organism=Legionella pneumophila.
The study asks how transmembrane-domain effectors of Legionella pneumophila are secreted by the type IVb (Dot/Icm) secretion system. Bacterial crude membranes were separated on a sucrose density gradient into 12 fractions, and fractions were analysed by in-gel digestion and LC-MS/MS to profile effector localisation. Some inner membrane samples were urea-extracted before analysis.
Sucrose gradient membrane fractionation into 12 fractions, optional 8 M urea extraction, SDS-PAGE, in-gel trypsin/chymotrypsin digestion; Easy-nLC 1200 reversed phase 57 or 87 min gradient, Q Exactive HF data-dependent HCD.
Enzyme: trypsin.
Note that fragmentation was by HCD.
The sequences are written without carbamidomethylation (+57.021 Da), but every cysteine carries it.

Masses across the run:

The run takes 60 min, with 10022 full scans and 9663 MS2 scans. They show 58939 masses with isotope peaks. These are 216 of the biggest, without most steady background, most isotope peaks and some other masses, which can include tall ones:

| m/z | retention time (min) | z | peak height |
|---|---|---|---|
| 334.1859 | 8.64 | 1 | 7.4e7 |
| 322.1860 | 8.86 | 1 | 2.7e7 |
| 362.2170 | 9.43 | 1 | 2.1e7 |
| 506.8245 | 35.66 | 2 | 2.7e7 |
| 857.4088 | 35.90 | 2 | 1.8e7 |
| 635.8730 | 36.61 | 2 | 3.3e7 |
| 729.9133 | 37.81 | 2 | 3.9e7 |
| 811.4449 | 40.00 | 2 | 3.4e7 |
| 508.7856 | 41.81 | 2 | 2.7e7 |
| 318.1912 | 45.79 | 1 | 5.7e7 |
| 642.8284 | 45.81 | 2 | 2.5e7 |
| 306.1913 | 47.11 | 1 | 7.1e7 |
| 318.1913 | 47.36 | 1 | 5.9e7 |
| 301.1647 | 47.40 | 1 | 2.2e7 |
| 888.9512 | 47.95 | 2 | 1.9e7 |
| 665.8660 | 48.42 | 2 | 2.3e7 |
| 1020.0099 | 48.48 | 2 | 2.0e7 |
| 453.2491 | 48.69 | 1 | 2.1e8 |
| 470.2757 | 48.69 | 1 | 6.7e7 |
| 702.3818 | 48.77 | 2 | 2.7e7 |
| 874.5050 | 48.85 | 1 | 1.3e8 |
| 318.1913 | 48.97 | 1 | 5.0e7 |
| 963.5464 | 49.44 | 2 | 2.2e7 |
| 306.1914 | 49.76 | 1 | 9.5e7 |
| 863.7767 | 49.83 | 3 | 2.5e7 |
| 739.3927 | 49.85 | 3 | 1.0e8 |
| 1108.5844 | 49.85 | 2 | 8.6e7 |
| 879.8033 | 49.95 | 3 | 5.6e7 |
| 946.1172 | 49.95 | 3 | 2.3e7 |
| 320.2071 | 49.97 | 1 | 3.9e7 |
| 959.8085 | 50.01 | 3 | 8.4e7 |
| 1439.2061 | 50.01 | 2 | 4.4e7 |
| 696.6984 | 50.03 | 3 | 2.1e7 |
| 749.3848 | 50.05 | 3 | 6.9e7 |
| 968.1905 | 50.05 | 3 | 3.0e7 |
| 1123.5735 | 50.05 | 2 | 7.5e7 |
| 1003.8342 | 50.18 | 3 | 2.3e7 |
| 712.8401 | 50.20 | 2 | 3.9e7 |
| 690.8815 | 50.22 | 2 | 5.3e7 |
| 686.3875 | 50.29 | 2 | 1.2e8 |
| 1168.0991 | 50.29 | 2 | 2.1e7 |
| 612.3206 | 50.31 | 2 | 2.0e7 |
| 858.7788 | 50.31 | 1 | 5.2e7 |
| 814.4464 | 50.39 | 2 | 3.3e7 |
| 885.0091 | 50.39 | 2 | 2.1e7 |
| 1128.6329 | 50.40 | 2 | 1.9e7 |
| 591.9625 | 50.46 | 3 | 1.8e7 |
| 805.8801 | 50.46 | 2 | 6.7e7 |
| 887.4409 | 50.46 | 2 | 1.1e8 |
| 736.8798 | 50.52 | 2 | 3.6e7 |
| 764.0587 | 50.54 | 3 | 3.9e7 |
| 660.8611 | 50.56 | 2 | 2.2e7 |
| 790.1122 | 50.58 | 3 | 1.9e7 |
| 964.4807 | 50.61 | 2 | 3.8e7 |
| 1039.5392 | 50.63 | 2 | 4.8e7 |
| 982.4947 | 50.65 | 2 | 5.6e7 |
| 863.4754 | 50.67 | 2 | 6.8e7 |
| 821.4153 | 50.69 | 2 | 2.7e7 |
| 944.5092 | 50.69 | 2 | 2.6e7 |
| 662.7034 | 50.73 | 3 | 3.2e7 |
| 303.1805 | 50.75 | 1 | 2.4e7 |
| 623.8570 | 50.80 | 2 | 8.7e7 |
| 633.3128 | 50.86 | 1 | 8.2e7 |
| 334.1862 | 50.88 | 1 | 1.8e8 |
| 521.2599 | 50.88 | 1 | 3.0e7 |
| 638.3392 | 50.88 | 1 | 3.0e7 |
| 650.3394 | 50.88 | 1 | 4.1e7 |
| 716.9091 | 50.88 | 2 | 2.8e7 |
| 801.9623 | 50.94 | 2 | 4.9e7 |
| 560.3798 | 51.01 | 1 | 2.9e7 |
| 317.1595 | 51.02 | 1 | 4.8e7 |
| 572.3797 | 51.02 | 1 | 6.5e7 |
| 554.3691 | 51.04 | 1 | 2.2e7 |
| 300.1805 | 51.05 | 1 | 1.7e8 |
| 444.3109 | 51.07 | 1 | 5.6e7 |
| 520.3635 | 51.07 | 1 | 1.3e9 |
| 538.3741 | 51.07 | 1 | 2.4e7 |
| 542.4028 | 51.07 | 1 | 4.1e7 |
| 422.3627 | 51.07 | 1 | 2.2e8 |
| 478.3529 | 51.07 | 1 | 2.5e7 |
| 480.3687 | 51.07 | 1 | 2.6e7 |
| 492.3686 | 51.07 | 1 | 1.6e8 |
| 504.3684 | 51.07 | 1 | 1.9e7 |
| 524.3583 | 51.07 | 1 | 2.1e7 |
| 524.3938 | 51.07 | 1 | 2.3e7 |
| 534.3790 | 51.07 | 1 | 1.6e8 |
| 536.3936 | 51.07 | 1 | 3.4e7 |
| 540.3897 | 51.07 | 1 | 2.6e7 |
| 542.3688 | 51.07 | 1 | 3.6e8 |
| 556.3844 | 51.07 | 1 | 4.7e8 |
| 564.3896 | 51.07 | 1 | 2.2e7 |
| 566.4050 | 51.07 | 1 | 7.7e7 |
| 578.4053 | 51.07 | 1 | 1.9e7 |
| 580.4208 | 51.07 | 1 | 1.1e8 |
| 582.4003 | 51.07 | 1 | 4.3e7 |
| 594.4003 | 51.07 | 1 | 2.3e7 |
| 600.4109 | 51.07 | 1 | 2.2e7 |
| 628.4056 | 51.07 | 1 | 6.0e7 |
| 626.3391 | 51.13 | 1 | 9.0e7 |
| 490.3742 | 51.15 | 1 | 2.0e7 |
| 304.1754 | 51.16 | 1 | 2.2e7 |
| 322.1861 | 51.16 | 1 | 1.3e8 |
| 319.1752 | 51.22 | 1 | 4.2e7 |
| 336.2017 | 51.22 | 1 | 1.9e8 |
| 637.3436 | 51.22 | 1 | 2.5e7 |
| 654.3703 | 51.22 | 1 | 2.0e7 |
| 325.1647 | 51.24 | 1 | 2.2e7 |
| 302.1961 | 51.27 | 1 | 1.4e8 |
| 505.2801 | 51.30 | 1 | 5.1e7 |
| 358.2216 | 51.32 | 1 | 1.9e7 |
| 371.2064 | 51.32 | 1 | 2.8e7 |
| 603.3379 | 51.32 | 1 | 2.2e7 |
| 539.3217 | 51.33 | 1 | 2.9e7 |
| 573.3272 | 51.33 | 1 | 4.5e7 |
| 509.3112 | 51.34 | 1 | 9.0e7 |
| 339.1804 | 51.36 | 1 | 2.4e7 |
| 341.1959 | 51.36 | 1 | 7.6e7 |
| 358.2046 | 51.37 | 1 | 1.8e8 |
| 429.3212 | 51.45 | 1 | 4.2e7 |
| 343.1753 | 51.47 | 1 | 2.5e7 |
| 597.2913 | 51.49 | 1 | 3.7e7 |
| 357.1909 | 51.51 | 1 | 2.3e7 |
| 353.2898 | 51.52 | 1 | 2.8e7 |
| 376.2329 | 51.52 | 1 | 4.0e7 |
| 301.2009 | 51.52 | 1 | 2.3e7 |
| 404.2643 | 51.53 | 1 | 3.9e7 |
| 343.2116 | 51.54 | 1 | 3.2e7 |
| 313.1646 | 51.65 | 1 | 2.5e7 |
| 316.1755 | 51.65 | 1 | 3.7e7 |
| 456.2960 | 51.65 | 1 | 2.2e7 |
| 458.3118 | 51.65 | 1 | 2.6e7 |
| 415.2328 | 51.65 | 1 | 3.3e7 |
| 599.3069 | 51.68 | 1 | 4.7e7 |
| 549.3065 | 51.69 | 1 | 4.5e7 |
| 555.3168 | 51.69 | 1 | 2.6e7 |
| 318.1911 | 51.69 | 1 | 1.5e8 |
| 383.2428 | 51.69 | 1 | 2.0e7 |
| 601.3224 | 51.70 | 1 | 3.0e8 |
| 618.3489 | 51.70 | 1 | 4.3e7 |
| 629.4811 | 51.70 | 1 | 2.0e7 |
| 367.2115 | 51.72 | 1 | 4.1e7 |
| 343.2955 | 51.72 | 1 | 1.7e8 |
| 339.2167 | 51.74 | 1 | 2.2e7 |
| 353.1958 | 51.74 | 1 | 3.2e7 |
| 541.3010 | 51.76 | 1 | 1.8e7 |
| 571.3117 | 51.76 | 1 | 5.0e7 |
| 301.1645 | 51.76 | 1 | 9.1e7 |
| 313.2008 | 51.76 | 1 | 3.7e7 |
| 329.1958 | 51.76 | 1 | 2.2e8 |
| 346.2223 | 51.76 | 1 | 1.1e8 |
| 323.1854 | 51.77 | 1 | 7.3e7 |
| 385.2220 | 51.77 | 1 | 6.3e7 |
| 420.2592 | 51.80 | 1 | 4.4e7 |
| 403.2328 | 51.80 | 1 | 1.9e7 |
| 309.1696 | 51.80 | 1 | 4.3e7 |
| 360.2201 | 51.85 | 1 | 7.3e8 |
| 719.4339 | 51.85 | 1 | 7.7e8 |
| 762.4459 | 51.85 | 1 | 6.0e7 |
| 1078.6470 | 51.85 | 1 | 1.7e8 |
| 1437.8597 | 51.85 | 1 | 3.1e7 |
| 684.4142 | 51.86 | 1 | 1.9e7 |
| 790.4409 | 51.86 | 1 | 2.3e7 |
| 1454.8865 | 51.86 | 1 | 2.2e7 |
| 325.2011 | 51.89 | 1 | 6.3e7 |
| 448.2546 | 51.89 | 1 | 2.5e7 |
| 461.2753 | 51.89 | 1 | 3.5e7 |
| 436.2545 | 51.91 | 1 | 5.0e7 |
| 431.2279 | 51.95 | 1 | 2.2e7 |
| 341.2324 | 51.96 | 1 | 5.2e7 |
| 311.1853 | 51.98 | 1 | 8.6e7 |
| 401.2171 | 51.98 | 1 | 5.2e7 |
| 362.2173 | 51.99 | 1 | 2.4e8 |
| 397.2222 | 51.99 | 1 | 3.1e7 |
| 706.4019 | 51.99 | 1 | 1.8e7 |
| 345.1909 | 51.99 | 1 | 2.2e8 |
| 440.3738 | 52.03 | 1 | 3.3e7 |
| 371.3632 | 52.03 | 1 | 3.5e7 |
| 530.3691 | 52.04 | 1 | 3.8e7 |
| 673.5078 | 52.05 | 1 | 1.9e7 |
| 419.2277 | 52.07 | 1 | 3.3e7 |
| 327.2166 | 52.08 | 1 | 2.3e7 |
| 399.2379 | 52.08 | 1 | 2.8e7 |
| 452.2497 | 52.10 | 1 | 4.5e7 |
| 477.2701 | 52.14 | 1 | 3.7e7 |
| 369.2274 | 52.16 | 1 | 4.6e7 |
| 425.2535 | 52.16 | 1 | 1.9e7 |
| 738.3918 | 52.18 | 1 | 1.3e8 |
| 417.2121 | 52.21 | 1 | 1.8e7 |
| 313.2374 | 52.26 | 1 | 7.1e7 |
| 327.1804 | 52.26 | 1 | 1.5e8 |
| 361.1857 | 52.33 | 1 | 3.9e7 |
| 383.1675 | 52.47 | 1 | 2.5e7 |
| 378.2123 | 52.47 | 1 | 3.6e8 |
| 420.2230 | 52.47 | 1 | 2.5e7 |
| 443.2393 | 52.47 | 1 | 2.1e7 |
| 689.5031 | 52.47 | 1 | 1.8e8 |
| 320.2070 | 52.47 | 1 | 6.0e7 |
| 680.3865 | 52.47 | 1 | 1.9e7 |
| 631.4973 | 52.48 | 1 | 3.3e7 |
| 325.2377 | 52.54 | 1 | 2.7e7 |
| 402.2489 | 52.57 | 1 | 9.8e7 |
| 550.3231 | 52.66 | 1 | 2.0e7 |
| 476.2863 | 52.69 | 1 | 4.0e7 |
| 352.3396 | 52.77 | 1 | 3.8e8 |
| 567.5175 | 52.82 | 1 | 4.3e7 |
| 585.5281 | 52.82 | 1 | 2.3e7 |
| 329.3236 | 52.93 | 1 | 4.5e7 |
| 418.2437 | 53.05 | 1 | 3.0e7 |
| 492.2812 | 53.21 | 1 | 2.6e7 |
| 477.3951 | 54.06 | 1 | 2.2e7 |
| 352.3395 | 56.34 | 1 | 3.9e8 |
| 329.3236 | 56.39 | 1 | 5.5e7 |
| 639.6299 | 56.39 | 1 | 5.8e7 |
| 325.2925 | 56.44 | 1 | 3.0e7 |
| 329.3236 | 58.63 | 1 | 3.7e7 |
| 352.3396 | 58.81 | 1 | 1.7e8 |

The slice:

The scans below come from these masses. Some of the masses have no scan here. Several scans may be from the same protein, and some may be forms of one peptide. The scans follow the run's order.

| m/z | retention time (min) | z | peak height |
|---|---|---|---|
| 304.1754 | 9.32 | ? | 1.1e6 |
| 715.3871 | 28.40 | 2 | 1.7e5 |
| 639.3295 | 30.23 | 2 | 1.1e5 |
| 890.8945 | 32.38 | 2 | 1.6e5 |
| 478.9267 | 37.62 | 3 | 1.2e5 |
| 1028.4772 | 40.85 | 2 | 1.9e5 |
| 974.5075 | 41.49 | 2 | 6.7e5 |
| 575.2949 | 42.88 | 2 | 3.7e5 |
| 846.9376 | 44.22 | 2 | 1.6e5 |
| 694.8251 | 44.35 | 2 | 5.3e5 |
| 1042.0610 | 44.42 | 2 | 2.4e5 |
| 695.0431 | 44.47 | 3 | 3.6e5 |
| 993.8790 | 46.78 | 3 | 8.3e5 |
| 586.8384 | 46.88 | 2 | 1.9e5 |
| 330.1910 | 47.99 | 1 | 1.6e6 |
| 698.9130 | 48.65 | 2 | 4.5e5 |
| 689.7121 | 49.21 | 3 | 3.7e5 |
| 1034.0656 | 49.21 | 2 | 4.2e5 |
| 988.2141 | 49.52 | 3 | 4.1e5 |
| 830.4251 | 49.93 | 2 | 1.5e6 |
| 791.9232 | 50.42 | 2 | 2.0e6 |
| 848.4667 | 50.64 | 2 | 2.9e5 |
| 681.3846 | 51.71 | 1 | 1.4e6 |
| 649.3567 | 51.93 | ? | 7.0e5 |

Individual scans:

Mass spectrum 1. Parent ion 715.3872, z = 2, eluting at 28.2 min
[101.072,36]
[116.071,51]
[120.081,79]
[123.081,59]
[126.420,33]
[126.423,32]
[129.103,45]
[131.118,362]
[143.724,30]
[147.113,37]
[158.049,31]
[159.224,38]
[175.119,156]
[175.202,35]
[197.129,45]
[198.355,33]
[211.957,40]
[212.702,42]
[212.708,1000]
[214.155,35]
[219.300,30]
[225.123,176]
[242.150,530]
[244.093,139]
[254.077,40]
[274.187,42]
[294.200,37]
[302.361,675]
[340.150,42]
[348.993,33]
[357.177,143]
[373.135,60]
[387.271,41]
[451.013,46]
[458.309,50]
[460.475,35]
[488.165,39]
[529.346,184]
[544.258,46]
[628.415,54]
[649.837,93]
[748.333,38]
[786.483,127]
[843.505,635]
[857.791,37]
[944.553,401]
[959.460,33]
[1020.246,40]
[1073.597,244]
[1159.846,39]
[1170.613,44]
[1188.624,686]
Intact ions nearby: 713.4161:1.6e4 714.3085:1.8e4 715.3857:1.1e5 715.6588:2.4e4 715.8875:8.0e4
Annotation:
* 175.119 = y1 +R
* 274.187 = y2 +V
* 387.271 = y3 +I
* 458.309 = y4 +A
* 529.346 = y5 +A
* 628.415 = y6 +V
* 786.483 = y8 +AS
* 843.505 = y9 +G
* 944.553 = y10 +T
* 1073.597 = y11 +E
* 1188.624 = y12 +D
* 242.150 = b2 +LQ
* 357.177 = b3 +D
* 1170.613 = y12-18
* 649.837 = y13-18^2
* 225.123 = b2-17
* 340.150 = b3-17
* 214.155 = a2
* 244.093 = internal QD
* 373.135 = internal QDE
* 101.072 = imm(Q)
Plausible peptides:
1. LQDETGASVAAIVR (very strong)
Protein: NAD-glutamate dehydrogenase (gdhB_2, A0A378K5B9)

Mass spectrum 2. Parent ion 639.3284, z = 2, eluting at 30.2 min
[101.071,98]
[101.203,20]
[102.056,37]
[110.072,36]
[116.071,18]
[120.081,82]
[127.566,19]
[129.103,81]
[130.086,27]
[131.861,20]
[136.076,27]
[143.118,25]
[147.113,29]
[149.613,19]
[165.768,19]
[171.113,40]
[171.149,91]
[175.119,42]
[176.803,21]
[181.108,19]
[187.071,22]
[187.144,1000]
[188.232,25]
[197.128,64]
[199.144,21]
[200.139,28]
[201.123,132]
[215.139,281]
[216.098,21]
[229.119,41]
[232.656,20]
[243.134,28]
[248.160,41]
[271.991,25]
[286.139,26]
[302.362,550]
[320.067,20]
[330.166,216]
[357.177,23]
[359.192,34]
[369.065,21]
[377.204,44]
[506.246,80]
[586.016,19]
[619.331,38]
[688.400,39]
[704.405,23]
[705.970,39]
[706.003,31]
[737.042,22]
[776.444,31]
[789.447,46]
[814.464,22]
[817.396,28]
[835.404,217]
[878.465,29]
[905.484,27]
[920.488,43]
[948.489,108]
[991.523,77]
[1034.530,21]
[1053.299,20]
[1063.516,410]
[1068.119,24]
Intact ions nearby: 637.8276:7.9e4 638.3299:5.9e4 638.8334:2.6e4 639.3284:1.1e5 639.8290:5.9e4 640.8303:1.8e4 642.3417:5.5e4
Annotation:
* 147.113 = y1 +K
* 248.160 = y2 +T
* 377.204 = y3 +E
* 506.246 = y4 +E
* 619.331 = y5 +I
* 835.404 = y7 +SE
* 948.489 = y8 +I
* 1063.516 = y9 +D
* 215.139 = b2 +TI
* 330.166 = b3 +D
* 129.103 = y1-18
* 130.086 = y1-17
* 359.192 = y3-18
* 817.396 = y7-18
* 197.128 = b2-18
* 187.144 = a2
* 201.123 = internal IS
* 229.119 = internal ID
* 243.134 = internal EI
* 102.056 = imm(E)
Plausible peptides:
1. TIDISEIEETK (very strong)
Protein: NAD-glutamate dehydrogenase (gdhB_2, A0A378K5B9)

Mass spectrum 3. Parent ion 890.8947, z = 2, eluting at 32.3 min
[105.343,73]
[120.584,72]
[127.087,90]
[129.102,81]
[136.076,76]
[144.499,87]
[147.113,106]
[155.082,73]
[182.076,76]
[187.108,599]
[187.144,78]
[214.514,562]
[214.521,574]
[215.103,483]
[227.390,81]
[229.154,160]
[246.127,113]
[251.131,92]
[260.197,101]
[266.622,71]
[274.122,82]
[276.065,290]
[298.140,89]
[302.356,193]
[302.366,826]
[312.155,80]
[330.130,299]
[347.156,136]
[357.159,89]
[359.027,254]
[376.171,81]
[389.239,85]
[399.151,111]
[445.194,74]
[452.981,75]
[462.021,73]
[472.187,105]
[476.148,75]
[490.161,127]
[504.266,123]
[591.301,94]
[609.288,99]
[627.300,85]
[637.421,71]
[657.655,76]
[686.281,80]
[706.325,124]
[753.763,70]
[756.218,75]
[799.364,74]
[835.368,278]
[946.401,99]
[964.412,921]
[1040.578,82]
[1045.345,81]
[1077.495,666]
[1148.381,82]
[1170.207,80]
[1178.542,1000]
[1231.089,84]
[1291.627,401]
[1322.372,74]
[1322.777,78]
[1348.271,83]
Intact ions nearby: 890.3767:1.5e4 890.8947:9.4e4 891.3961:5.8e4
Annotation:
* 147.113 = y1 +K
* 260.197 = y2 +L
* 389.239 = y3 +E
* 504.266 = y4 +D
* 591.301 = y5 +S
* 706.325 = y6 +D
* 835.368 = y7 +E
* 964.412 = y8 +E
* 1077.495 = y9 +I
* 1178.542 = y10 +T
* 1291.627 = y11 +L
* 215.103 = b2 +DV
* 330.130 = b3 +D
* 490.161 = b4 +C
* 129.102 = y1-18
* 686.281 = b6-18
* 799.364 = b7-18
* 187.108 = a2
* 246.127 = internal CL-28
* 274.122 = internal CL
* 276.065 = internal DC
* 445.194 = internal SDEL
Plausible peptides:
1. DVDCLTIEEDSDELK (very strong)
Protein: RMD1 family protein (JBJ86_11700, A0A130UMG6)

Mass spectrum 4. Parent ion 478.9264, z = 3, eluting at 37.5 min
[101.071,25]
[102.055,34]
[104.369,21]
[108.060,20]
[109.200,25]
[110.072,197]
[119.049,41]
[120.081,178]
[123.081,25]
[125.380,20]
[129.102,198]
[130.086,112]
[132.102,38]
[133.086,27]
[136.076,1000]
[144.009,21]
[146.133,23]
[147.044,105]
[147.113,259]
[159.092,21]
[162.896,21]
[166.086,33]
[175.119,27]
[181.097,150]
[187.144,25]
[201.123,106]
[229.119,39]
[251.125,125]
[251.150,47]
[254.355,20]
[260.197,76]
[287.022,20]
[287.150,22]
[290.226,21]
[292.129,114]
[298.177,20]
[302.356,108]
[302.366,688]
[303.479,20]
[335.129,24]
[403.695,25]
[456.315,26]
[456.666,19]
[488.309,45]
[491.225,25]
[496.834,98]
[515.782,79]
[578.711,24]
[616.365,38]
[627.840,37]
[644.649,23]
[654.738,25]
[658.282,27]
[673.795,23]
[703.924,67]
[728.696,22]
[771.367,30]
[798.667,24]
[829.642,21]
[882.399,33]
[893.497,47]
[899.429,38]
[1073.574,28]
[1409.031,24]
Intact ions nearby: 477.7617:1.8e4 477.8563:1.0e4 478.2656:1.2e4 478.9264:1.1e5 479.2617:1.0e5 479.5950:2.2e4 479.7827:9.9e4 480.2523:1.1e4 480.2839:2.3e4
Annotation:
* 147.113 = y1 +K
* 260.197 = y2 +I
* 187.144 = y3^2 +I
* 488.309 = y4 +D
* 893.497 = y7 +EYL
* 515.782 = y8^2 +H
* 292.129 = b2 +YQ
* 129.102 = y1-18
* 130.086 = y1-17
* 627.840 = y10-17^2
* 201.123 = internal LD-28
* 229.119 = internal LD
* 251.150 = internal IH
* 101.071 = imm(Q)
* 102.055 = imm(E)
* 110.072 = imm(H)
* 136.076 = imm(Y)
Plausible peptides:
1. YQIHEYLDIIK (very strong)
Protein: RMD1 family protein (JBJ86_11700, A0A130UMG6)

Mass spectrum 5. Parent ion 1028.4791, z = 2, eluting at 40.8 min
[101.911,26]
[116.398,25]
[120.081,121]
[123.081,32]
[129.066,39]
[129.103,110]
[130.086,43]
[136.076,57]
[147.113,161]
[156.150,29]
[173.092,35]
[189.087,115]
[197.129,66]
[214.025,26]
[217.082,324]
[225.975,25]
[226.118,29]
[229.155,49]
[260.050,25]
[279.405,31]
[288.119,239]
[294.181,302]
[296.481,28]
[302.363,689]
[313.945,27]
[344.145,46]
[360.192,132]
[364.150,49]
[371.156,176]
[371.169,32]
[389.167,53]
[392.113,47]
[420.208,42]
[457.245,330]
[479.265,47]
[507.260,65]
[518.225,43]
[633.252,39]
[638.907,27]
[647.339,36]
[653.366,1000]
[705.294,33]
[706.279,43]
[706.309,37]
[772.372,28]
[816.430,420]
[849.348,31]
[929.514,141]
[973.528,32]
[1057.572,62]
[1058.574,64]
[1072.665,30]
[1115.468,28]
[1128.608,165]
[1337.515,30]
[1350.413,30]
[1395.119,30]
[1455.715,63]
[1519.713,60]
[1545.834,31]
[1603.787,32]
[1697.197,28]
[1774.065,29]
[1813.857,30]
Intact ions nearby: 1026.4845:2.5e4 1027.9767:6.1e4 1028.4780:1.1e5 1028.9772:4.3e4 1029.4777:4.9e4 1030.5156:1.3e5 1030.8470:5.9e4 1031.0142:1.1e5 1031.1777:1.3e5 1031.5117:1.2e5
Annotation:
* 147.113 = y1 +K
* 294.181 = y2 +F
* 457.245 = y3 +Y
* 653.366 = y5 +PV
* 816.430 = y6 +Y
* 929.514 = y7 +I
* 1057.572 = y8 +Q
* 1128.608 = y9 +A
* 1519.713 = y12 +DEM(ox)
* 217.082 = b2 +SE
* 288.119 = b3 +A
* 389.167 = b4 +T
* 129.103 = y1-18
* 130.086 = y1-17
* 1455.715 = y12-64
* 371.156 = b4-18
* 518.225 = b5-18
* 633.252 = b6-18
* 189.087 = a2
* 173.092 = internal AT
* 197.129 = internal PV
* 360.192 = internal YPV
* 364.150 = internal TFD
* 392.113 = internal DEM(ox)
* 507.260 = internal PVYF
* 120.081 = imm(F)
* 136.076 = imm(Y)
* 1058.574 = y8 13C
Plausible peptides:
1. SEATFDEM(ox)AQIYPVYFK via the M+1 peak (very strong)
Protein: Ribonucleoside-diphosphate reductase (JBJ86_08090, A0A129JNG0)

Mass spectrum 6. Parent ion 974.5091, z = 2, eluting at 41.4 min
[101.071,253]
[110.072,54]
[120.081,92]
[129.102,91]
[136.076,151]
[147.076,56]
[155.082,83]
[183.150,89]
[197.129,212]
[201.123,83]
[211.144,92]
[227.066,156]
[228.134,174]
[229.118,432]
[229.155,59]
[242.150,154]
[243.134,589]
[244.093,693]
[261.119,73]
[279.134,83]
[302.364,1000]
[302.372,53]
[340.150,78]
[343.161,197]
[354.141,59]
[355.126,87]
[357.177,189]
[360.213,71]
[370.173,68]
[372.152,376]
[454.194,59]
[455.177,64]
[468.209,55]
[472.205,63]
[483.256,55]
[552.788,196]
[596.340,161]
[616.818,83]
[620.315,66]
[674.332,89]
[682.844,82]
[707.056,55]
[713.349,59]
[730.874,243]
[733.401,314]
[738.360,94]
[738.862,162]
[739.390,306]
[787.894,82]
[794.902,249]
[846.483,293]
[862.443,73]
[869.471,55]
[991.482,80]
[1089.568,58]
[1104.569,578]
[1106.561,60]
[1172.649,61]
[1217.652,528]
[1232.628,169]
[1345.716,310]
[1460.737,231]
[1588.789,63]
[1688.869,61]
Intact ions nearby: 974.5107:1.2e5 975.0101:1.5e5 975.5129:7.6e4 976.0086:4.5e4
Annotation:
* 360.213 = y3 +VEL
* 211.144 = b2 +LP
* 483.256 = b6
* 596.340 = b7 +I
* 733.401 = b8 +H
* 846.483 = b9 +I
* 1104.569 = b11 +EE
* 552.788 = b11^2
* 1217.652 = b12 +I
* 1345.716 = b13 +Q
* 1460.737 = b14 +D
* 730.874 = b14^2
* 1588.789 = b15 +Q
* 794.902 = b15^2
* 243.134 = y2-18
* 713.349 = y6-18
* 183.150 = a2
* 242.150 = internal GAI
* 343.161 = internal DQV
* 357.177 = internal IQD
* 370.173 = internal PSGGA
* 372.152 = internal QDQ
* 472.205 = internal DQVE
* 101.071 = imm(Q)
* 110.072 = imm(H)
Plausible peptides:
1. LPSGGAIHIEEIQDQVEL (very strong)
Protein: Ribonucleoside-diphosphate reductase (JBJ86_08090, A0A129JNG0)

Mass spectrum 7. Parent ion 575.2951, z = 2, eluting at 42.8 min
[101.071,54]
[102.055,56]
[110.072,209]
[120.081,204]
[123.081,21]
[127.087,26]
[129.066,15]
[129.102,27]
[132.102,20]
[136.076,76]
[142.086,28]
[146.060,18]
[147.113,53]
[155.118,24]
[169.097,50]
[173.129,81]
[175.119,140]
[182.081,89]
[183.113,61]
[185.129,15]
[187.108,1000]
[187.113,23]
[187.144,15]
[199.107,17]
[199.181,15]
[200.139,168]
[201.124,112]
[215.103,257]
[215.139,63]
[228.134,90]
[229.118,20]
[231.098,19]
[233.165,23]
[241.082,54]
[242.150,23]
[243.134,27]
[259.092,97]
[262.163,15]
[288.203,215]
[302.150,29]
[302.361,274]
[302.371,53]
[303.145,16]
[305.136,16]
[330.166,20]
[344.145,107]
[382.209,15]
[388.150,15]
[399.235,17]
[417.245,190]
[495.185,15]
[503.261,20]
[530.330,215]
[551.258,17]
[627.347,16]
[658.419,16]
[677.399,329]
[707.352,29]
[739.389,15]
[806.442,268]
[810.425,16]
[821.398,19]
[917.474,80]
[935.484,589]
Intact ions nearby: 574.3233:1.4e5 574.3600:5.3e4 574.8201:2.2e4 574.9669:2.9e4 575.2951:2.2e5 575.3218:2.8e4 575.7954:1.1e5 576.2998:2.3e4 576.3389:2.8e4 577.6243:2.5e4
Annotation:
* 175.119 = y1 +R
* 288.203 = y2 +L
* 417.245 = y3 +E
* 530.330 = y4 +L
* 677.399 = y5 +F
* 806.442 = y6 +E
* 935.484 = y7 +E
* 215.103 = b2 +DV
* 344.145 = b3 +E
* 399.235 = y3-18
* 917.474 = y7-18
* 187.108 = a2
* 201.124 = internal VE-28
* 215.139 = internal LE-28
* 229.118 = internal VE
* 231.098 = internal EE-28
* 241.082 = internal EE-18
* 243.134 = internal LE
* 259.092 = internal EE
* 102.055 = imm(E)
* 120.081 = imm(F)
Plausible peptides:
1. DVEEFLELR (very strong)
Protein: Ribonucleoside-diphosphate reductase (JBJ86_08090, A0A129JNG0)

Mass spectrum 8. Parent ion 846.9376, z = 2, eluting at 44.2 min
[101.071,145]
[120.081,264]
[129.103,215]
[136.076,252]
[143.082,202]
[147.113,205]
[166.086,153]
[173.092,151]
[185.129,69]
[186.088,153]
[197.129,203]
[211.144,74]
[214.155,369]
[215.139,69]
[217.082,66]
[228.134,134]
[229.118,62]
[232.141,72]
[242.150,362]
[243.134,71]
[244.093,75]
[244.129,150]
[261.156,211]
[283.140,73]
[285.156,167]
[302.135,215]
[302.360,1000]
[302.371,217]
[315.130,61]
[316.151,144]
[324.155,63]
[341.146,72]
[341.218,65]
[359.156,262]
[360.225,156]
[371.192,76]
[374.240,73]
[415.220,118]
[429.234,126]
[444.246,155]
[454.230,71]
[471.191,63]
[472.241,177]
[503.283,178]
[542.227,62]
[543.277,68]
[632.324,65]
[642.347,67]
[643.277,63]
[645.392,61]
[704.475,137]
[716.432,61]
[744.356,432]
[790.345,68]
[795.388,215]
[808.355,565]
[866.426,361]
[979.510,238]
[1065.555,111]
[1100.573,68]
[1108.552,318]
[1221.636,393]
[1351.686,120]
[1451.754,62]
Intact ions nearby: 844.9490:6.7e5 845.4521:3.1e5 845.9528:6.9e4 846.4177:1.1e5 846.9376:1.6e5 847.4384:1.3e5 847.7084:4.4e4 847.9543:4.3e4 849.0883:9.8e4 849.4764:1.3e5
Annotation:
* 147.113 = y1 +K
* 374.240 = y3 +NI
* 503.283 = y4 +E
* 632.324 = y5 +E
* 795.388 = y6 +Y
* 866.426 = y7 +A
* 979.510 = y8 +I
* 1108.552 = y9 +E
* 1221.636 = y10 +I
* 143.082 = b2 +AA
* 244.129 = b3 +T
* 359.156 = b4 +D
* 472.241 = b5 +I
* 129.103 = y1-18
* 341.146 = b4-18
* 454.230 = b5-18
* 444.246 = a5
* 136.076 = imm(Y)
Plausible peptides:
1. AATDIIEIAYEENIK (very strong)
Protein: NAD-glutamate dehydrogenase (gdhB_2, A0A378K5B9)

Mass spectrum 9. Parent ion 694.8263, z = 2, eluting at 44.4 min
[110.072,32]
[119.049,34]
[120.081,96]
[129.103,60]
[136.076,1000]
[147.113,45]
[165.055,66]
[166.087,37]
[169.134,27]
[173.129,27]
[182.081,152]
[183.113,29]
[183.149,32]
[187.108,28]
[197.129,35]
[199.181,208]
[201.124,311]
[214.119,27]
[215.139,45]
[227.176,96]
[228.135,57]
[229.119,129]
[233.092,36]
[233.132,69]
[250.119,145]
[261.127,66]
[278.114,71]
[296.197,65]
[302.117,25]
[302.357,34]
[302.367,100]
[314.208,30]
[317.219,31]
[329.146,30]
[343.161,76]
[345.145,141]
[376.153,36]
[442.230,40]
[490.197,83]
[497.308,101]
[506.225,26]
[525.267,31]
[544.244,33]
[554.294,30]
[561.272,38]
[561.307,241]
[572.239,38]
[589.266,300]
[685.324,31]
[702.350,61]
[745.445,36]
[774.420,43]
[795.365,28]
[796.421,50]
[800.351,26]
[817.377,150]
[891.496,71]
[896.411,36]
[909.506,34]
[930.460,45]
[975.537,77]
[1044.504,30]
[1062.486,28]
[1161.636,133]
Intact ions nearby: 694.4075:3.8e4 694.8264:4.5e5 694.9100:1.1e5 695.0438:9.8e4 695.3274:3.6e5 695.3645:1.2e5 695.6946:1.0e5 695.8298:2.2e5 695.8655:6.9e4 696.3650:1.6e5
Annotation:
* 182.081 = y1 +Y
* 345.145 = y2 +Y
* 261.127 = b2 +M(ox)L
* 376.153 = b3 +D
* 490.197 = b4 +N
* 589.266 = b5 +V
* 702.350 = b6 +I
* 817.377 = b7 +D
* 930.460 = b8 +I
* 1044.504 = b9 +N
* 197.129 = b2-64
* 525.267 = b5-64
* 572.239 = b5-17
* 685.324 = b6-17
* 800.351 = b7-17
* 233.132 = a2
* 561.272 = a5
* 201.124 = internal LD-28
* 214.119 = internal NV
* 228.135 = internal IN
* 229.119 = internal LD
* 250.119 = internal NY-28
* 278.114 = internal NY
* 329.146 = internal DNV
* 343.161 = internal LDN
* 442.230 = internal LDNV
* 506.225 = internal DINY
* 136.076 = imm(Y)
Plausible peptides:
1. M(ox)LDNVIDINYY (very strong)
Protein: Ribonucleoside-diphosphate reductase (JBJ86_08090, A0A129JNG0)

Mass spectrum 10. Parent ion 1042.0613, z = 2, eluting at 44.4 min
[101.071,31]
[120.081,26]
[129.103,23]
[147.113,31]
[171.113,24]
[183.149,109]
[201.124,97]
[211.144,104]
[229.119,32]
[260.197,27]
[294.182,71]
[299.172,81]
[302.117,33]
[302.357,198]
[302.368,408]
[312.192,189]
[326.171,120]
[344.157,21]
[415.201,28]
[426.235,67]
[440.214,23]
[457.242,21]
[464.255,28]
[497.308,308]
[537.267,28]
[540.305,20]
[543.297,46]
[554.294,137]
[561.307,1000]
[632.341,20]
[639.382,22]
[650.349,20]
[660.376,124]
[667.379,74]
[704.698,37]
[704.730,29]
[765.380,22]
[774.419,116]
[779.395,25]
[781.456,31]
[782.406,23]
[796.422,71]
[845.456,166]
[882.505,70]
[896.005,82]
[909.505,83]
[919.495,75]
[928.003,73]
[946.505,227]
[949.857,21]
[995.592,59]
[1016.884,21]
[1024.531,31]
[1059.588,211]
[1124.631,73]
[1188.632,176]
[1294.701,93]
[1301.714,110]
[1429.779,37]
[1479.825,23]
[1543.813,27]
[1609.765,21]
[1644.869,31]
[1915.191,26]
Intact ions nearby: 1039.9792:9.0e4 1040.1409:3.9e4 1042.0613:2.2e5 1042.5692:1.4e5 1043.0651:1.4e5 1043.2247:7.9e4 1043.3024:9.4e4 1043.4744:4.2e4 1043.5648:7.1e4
Annotation:
* 147.113 = y1 +K
* 260.197 = y2 +L
* 464.255 = y4 +GM(ox)
* 561.307 = y5 +P
* 660.376 = y6 +V
* 774.419 = y7 +N
* 845.456 = y8 +A
* 946.505 = y9 +T
* 1059.588 = y10 +L
* 1188.632 = y11 +E
* 1301.714 = y12 +L
* 1429.779 = y13 +Q
* 1543.813 = y14 +N
* 1644.869 = y15 +T
* 928.003 = y17^2 +PL
* 229.119 = b2 +DI
* 326.171 = b3 +P
* 540.305 = b5 +LT
* 782.406 = b7 +NQ
* 1024.531 = b9 +LE
* 129.103 = y1-18
* 497.308 = y5-64
* 781.456 = y8-64
* 882.505 = y9-64
* 995.592 = y10-64
* 1124.631 = y11-64
* 1479.825 = y14-64
* 896.005 = y17-64^2
* 919.495 = y17-17^2
* 765.380 = b7-17
* 201.124 = a2
* 183.149 = internal IP-28
* 211.144 = internal IP
* 294.182 = internal PLT-18
* 302.117 = internal PGM(ox)
* 312.192 = internal PLT
* 344.157 = internal TNQ
* 415.201 = internal PGM(ox)L
* 426.235 = internal PLTN
* 457.242 = internal LTNQ
* 554.294 = internal PLTNQ
* 667.379 = internal PLTNQL
* 101.071 = imm(Q)
Plausible peptides:
1. DIPLTNQLELTANVPGM(ox)LK (very strong)
Protein: Ribonucleoside-diphosphate reductase (JBJ86_08090, A0A129JNG0)

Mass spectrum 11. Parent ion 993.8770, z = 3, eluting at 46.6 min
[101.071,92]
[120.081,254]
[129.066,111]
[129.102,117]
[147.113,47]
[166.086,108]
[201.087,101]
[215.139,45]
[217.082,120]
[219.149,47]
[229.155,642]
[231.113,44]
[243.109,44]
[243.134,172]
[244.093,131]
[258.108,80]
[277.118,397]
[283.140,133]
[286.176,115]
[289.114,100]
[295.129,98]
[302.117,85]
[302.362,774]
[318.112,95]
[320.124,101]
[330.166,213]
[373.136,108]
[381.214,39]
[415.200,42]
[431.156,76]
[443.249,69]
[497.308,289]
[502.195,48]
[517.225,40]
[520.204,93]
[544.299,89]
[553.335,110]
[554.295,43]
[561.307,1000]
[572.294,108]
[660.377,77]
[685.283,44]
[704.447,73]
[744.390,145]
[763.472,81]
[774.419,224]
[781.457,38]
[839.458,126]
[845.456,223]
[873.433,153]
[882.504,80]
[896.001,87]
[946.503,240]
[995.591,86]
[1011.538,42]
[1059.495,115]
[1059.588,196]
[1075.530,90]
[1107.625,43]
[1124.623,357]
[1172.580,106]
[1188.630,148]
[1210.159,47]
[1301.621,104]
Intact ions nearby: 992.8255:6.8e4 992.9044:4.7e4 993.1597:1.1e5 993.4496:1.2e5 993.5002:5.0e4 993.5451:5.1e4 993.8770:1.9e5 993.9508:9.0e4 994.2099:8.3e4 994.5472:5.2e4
Annotation:
* 147.113 = y1 +K
* 561.307 = y5
* 660.377 = y6 +V
* 774.419 = y7 +N
* 845.456 = y8 +A
* 946.503 = y9 +T
* 1059.588 = y10 +L
* 1188.630 = y11 +E
* 217.082 = b2 +SE
* 330.166 = b3 +I
* 443.249 = b4 +L
* 572.294 = b5 +E
* 1011.538 = b9
* 1124.623 = b10 +I
* 839.458 = b15^2
* 896.001 = b16^2 +L
* 129.102 = y1-18
* 497.308 = y5-64
* 781.457 = y8-64
* 882.504 = y9-64
* 995.591 = y10-64
* 544.299 = a5
* 286.176 = internal LTA
* 302.117 = internal PGM(ox)
* 415.200 = internal PGM(ox)L
* 553.335 = internal PVKDI
* 554.295 = internal PLTNQ
* 101.071 = imm(Q)
Plausible peptides:
1. SEILEPVKDIPLTNQLELTANVPGM(ox)LK via the M+1 peak (very strong)
Protein: Ribonucleoside-diphosphate reductase (JBJ86_08090, A0A129JNG0)

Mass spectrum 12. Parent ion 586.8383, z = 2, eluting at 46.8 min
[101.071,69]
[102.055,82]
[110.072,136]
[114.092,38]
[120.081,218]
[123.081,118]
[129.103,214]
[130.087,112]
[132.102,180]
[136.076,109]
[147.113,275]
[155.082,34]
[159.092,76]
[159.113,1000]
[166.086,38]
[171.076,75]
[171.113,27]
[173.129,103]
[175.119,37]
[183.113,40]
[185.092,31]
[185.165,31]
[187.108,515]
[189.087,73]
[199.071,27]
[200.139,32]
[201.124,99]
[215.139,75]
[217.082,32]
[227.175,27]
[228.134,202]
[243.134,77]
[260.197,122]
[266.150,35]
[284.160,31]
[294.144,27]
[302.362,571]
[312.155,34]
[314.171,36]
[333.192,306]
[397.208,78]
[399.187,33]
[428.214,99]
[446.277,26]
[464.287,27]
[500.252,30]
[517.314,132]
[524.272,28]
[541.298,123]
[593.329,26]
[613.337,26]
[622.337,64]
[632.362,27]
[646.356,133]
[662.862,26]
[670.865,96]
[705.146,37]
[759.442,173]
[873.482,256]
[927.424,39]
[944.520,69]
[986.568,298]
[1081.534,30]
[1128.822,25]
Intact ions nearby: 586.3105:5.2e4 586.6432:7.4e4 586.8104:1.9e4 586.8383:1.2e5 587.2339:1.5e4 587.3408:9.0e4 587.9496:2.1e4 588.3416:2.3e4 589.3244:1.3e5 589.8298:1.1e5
Annotation:
* 147.113 = y1 +K
* 333.192 = y2 +W
* 446.277 = y3 +I
* 517.314 = y4 +A
* 646.356 = y5 +E
* 759.442 = y6 +L
* 873.482 = y7 +N
* 986.568 = y8 +L
* 187.108 = b2 +SV
* 129.103 = y1-18
* 130.087 = y1-17
* 397.208 = b4-17
* 159.113 = a2
* 200.139 = internal LN-28
* 215.139 = internal LE-28
* 228.134 = internal LN
* 243.134 = internal LE
* 314.171 = internal LEA
* 428.214 = internal NLEA
* 500.252 = internal EAIW
* 102.055 = imm(E)
* 159.092 = imm(W)
Plausible peptides:
1. SVLNLEAIWK (very strong)
Protein: NAD-glutamate dehydrogenase (gdhB_2, A0A378K5B9)

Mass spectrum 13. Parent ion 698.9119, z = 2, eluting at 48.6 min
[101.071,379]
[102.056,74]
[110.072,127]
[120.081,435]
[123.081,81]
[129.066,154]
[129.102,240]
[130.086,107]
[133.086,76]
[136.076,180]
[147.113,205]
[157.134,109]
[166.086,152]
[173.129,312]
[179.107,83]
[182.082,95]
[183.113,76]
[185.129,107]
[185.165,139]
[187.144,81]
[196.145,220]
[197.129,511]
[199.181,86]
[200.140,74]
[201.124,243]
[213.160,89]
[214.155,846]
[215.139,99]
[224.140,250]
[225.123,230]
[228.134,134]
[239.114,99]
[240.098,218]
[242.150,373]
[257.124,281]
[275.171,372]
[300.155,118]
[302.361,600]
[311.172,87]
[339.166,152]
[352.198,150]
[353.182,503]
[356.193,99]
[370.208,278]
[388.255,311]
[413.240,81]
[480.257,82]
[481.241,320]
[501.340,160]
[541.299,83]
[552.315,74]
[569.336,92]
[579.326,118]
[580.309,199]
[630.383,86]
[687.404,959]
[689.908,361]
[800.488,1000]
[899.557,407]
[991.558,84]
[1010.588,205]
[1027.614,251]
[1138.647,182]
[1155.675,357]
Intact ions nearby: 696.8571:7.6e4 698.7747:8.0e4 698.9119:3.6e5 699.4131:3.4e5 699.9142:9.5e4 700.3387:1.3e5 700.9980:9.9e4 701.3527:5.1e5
Annotation:
* 147.113 = y1 +K
* 275.171 = y3 +GA
* 388.255 = y4 +L
* 501.340 = y5 +I
* 630.383 = y6 +E
* 687.404 = y7 +G
* 800.488 = y8 +I
* 899.557 = y9 +V
* 1027.614 = y10 +Q
* 1155.675 = y11 +Q
* 242.150 = b2 +QI
* 370.208 = b3 +Q
* 129.102 = y1-18
* 130.086 = y1-17
* 200.140 = y2-18
* 201.124 = y2-17
* 1010.588 = y10-17
* 1138.647 = y11-17
* 569.336 = y11-18^2
* 224.140 = b2-18
* 225.123 = b2-17
* 352.198 = b3-18
* 353.182 = b3-17
* 480.257 = b4-18
* 481.241 = b4-17
* 579.326 = b5-18
* 580.309 = b5-17
* 991.558 = b9-18
* 101.071 = a1
* 214.155 = a2
* 689.908 = p-18^2
* 129.066 = internal GA
* 185.165 = internal VI-28
* 213.160 = internal VI
* 228.134 = internal QV
* 257.124 = internal QQ
* 300.155 = internal IGE
* 356.193 = internal QQV
* 413.240 = internal IGEI
* 102.056 = imm(E)
Plausible peptides:
1. QIQQVIGEILGAK (very strong)
Protein: RMD1 family protein (JBJ86_11700, A0A130UMG6)

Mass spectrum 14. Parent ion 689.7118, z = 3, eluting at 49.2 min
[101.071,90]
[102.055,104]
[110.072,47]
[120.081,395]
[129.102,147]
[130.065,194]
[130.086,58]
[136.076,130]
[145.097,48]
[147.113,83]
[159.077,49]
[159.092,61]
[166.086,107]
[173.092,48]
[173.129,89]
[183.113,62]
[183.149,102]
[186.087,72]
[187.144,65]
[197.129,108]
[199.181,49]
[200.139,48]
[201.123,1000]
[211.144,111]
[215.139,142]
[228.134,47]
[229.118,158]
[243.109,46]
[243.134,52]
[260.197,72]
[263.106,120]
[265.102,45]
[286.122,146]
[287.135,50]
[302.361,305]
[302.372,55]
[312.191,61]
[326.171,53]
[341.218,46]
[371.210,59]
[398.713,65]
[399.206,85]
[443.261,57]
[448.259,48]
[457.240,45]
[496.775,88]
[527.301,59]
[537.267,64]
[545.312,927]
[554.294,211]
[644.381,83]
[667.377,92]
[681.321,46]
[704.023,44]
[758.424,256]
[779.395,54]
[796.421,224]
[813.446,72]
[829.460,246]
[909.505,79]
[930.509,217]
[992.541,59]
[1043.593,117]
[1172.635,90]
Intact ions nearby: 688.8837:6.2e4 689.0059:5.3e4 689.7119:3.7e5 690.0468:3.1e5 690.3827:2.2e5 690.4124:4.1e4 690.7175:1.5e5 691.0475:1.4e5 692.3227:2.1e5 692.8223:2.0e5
Compared with scan 10, this peptide measures about 15.99 Da lighter. Recurring here: that scan's b2, b3, y1 and y2. Shifted by that mass: scan 10's y4 to 448.259, y5 to 545.312, y6 to 644.381, y7 to 758.424, y8 to 829.460.
Annotation:
* 147.113 = y1 +K
* 260.197 = y2 +L
* 448.259 = y4 +GM
* 545.312 = y5 +P
* 644.381 = y6 +V
* 758.424 = y7 +N
* 829.460 = y8 +A
* 930.509 = y9 +T
* 1043.593 = y10 +L
* 1172.635 = y11 +E
* 229.118 = b2 +DI
* 326.171 = b3 +P
* 129.102 = y1-18
* 130.086 = y1-17
* 457.240 = y9-17^2
* 201.123 = a2
* 145.097 = internal TA-28
* 173.092 = internal TA
* 183.149 = internal IP-28
* 186.087 = internal AN
* 187.144 = internal LT-28
* 197.129 = internal VP
* 211.144 = internal IP
* 215.139 = internal LT
* 243.109 = internal NQ
* 243.134 = internal LE
* 286.122 = internal PGM
* 287.135 = internal TAN
* 312.191 = internal PLT
* 399.206 = internal PGML
* 554.294 = internal PLTNQ
* 667.377 = internal PLTNQL
* 101.071 = imm(Q)
* 102.055 = imm(E)
Plausible peptides:
1. DIPLTNQLELTANVPGMLK (very strong)
Protein: Ribonucleoside-diphosphate reductase (JBJ86_08090, A0A129JNG0)

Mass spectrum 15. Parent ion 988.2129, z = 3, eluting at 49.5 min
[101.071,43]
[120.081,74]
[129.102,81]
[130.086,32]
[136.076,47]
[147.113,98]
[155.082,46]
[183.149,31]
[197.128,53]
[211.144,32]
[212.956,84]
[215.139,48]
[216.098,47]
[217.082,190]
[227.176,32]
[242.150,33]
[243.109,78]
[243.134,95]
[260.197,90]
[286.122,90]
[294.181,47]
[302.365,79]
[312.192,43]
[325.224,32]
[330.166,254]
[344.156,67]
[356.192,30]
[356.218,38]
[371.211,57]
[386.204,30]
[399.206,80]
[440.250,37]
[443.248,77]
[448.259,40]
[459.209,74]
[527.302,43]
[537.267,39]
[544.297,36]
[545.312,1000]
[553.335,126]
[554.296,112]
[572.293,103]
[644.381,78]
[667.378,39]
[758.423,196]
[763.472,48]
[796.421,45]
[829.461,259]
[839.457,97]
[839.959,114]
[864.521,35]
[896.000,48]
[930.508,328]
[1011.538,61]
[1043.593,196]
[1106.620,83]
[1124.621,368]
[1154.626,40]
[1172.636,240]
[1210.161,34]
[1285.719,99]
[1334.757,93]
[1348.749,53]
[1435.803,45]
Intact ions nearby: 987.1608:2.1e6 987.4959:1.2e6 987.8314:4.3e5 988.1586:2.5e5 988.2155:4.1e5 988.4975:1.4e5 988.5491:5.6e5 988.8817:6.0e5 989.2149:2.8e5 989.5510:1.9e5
Against scan 14, the neutral mass is about 895.50 Da heavier. The peaks in common include that scan's y4, y5, y6, y7, y8, y9, y10 and y11. Moved by the same mass: scan 14's b2 to 1124.621 (b10 here).
Annotation:
* 147.113 = y1 +K
* 260.197 = y2 +L
* 448.259 = y4 +GM
* 545.312 = y5 +P
* 644.381 = y6 +V
* 758.423 = y7 +N
* 829.461 = y8 +A
* 930.508 = y9 +T
* 1043.593 = y10 +L
* 1172.636 = y11 +E
* 1285.719 = y12 +L
* 217.082 = b2 +SE
* 330.166 = b3 +I
* 443.248 = b4 +L
* 572.293 = b5 +E
* 1011.538 = b9
* 1124.621 = b10 +I
* 1334.757 = b12 +PL
* 1435.803 = b13 +T
* 839.457 = b15^2 +NQ
* 896.000 = b16^2 +L
* 129.102 = y1-18
* 130.086 = y1-17
* 1154.626 = y11-18
* 1106.620 = b10-18
* 554.296 = b10-17^2
* 544.297 = a5
* 155.082 = internal PG
* 183.149 = internal IP-28
* 197.128 = internal PV
* 211.144 = internal IP
* 215.139 = internal LT
* 216.098 = internal TN
* 227.176 = internal IL
* 242.150 = internal QL
* 243.109 = internal NQ
* 243.134 = internal EI
* 286.122 = internal PGM
* 294.181 = internal PLT-18
* 312.192 = internal PLT
* 325.224 = internal PVK
* 344.156 = internal TNQ
* 356.192 = internal NQL
* 356.218 = internal EIL
* 386.204 = internal TANV
* 399.206 = internal PGML
* 440.250 = internal PVKD
* 553.335 = internal PVKDI
* 667.378 = internal PLTNQL
* 101.071 = imm(Q)
* 839.959 = b15^2 13C
Plausible peptides:
1. SEILEPVKDIPLTNQLELTANVPGMLK (very strong)
Protein: Ribonucleoside-diphosphate reductase (JBJ86_08090, A0A129JNG0)

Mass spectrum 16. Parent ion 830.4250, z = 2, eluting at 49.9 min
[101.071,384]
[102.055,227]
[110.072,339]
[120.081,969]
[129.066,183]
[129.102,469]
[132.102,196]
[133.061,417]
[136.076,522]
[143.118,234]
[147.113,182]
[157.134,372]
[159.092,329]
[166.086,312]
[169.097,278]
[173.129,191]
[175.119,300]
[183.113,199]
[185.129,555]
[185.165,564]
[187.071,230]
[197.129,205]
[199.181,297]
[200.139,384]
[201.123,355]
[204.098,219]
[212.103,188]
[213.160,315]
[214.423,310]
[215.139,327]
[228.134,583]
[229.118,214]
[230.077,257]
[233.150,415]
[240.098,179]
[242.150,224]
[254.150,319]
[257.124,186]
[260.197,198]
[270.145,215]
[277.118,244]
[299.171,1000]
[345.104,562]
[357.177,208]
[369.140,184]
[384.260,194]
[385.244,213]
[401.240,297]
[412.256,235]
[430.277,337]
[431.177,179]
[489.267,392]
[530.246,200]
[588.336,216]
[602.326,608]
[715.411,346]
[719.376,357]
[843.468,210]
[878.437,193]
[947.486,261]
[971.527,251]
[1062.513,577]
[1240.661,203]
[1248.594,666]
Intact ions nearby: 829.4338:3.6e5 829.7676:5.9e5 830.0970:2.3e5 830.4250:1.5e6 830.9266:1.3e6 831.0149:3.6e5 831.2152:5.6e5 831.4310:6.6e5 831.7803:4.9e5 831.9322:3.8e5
Annotation:
* 147.113 = y1 +K
* 260.197 = y2 +L
* 489.267 = y4 +ND
* 588.336 = y5 +V
* 719.376 = y6 +M
* 947.486 = y8 +EV
* 1062.513 = y9 +D
* 1248.594 = y10 +W
* 185.129 = b2 +AL
* 299.171 = b3 +N
* 412.256 = b4 +L
* 129.102 = y1-18
* 157.134 = a2
* 384.260 = a4
* 102.055 = imm(E)
* 159.092 = imm(W)
Plausible peptides:
1. ALNLWDEVMVNDLK (very strong)
Protein: Ribonucleoside-diphosphate reductase (JBJ86_08090, A0A129JNG0)

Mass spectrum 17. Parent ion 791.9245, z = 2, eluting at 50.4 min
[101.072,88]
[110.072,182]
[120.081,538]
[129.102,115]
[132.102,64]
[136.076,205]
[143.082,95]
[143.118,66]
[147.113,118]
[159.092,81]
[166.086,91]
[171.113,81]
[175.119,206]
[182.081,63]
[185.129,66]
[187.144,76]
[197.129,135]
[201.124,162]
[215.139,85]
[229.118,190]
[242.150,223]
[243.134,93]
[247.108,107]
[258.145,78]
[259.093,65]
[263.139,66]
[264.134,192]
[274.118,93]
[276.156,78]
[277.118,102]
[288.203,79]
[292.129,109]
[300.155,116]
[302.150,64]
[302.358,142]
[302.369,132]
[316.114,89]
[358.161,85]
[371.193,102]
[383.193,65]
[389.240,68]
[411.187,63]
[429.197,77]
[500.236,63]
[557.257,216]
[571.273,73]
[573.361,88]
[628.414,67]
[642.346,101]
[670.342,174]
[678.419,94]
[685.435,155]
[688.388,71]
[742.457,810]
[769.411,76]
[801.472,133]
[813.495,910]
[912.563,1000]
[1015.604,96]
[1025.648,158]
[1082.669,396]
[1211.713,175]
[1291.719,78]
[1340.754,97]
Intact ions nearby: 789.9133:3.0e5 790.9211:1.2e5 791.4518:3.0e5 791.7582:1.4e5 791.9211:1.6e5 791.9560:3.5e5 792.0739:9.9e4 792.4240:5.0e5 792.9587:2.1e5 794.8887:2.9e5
Annotation:
* 147.113 = y1 +K
* 276.156 = y2 +E
* 389.240 = y3 +I
* 573.361 = y5 +AL
* 688.388 = y6 +D
* 801.472 = y7 +I
* 1015.604 = y9 +TI
* 1291.719 = y11 +FE
* 292.129 = b2 +QY
* 129.102 = y1-18
* 258.145 = y2-18
* 274.118 = b2-18
* 101.072 = a1
* 264.134 = a2
* 300.155 = internal IDA
* 120.081 = imm(F)
* 136.076 = imm(Y)
Plausible peptides:
1. QYFETIIDALIEK (strong)
Protein: RMD1 family protein (JBJ86_11700, A0A130UMG6)

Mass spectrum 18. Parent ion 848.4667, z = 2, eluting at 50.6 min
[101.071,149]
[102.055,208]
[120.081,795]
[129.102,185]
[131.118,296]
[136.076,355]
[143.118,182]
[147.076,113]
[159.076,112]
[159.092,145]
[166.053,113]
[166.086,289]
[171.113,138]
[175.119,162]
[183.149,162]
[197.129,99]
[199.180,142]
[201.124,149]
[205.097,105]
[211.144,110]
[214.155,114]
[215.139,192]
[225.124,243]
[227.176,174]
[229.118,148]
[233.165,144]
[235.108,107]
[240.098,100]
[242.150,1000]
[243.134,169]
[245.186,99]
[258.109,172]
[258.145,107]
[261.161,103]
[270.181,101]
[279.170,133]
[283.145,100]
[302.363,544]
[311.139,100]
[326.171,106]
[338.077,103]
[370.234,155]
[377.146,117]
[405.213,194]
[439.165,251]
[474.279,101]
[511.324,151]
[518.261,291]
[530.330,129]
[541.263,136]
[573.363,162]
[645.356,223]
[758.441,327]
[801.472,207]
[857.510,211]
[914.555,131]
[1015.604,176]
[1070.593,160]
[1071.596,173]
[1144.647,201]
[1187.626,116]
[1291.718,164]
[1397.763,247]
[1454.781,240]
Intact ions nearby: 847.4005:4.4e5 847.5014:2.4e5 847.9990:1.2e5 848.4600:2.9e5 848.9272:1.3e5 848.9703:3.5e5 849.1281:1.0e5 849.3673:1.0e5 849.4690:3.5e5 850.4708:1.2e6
Relative to scan 17, the neutral mass is about 113.08 Da heavier. Recurring here: scan 17's y5, y7, y9 and y11. Shifted by that mass: that scan's b2 to 405.213 (b3 here).
Annotation:
* 573.363 = y5
* 801.472 = y7 +ID
* 914.555 = y8 +I
* 1015.604 = y9 +T
* 1144.647 = y10 +E
* 1291.718 = y11 +F
* 1454.781 = y12 +Y
* 242.150 = b2 +LQ
* 405.213 = b3 +Y
* 129.102 = y1-18
* 258.145 = y2-18
* 225.124 = b2-17
* 214.155 = a2
* 101.071 = imm(Q)
* 102.055 = imm(E)
* 120.081 = imm(F)
* 136.076 = imm(Y)
Plausible peptides:
1. LQYFETIIDALIEK (very strong)
Protein: RMD1 family protein (JBJ86_11700, A0A130UMG6)

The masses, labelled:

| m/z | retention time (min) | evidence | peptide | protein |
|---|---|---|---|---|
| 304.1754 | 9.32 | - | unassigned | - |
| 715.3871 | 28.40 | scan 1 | LQDETGASVAAIVR | NAD-glutamate dehydrogenase (A0A378K5B9) |
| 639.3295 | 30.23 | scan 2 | TIDISEIEETK | NAD-glutamate dehydrogenase (A0A378K5B9) |
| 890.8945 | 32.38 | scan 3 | DVDCLTIEEDSDELK | RMD1 family protein (A0A130UMG6) |
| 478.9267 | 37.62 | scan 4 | YQIHEYLDIIK | RMD1 family protein (A0A130UMG6) |
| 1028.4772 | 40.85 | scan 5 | SEATFDEM(ox)AQIYPVYFK via the M+1 peak | Ribonucleoside-diphosphate reductase (A0A129JNG0) |
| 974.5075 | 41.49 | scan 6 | LPSGGAIHIEEIQDQVEL | Ribonucleoside-diphosphate reductase (A0A129JNG0) |
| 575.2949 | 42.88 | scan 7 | DVEEFLELR | Ribonucleoside-diphosphate reductase (A0A129JNG0) |
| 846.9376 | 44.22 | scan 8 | AATDIIEIAYEENIK | NAD-glutamate dehydrogenase (A0A378K5B9) |
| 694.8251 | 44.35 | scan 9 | M(ox)LDNVIDINYY | Ribonucleoside-diphosphate reductase (A0A129JNG0) |
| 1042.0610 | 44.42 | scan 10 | DIPLTNQLELTANVPGM(ox)LK | Ribonucleoside-diphosphate reductase (A0A129JNG0) |
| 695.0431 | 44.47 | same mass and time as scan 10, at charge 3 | DIPLTNQLELTANVPGM(ox)LK | Ribonucleoside-diphosphate reductase (A0A129JNG0) |
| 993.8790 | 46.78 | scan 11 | SEILEPVKDIPLTNQLELTANVPGM(ox)LK via the M+1 peak | Ribonucleoside-diphosphate reductase (A0A129JNG0) |
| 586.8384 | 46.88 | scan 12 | SVLNLEAIWK | NAD-glutamate dehydrogenase (A0A378K5B9) |
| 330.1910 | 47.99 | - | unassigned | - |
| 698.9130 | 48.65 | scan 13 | QIQQVIGEILGAK | RMD1 family protein (A0A130UMG6) |
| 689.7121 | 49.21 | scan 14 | DIPLTNQLELTANVPGMLK | Ribonucleoside-diphosphate reductase (A0A129JNG0) |
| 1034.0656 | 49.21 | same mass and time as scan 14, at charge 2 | DIPLTNQLELTANVPGMLK | Ribonucleoside-diphosphate reductase (A0A129JNG0) |
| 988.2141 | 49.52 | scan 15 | SEILEPVKDIPLTNQLELTANVPGMLK | Ribonucleoside-diphosphate reductase (A0A129JNG0) |
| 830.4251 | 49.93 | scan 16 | ALNLWDEVMVNDLK | Ribonucleoside-diphosphate reductase (A0A129JNG0) |
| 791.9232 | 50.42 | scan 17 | QYFETIIDALIEK | RMD1 family protein (A0A130UMG6) |
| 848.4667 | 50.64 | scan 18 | LQYFETIIDALIEK | RMD1 family protein (A0A130UMG6) |
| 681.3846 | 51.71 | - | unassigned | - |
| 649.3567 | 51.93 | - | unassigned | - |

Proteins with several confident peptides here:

- Scans 1, 2, 8 and 12: 4 peptides of NAD-glutamate dehydrogenase (gdhB_2, A0A378K5B9). These scans cover residues 215-225, 1355-1368, 1375-1384 and 1484-1498 of its 1625 residues.
- Scans 3, 4, 13, 17 and 18: 5 peptides of RMD1 family protein (JBJ86_11700, A0A130UMG6). These scans cover residues 65-75, 107-121, 134-147 and 167-179 of its 268 residues.
- Scans 5, 6, 7, 9, 10, 11, 14, 15 and 16: 7 peptides of Ribonucleoside-diphosphate reductase (JBJ86_08090, A0A129JNG0). These scans cover residues 2-28, 85-102, 237-253, 454-462, 627-637 and 809-822 of its 942 residues.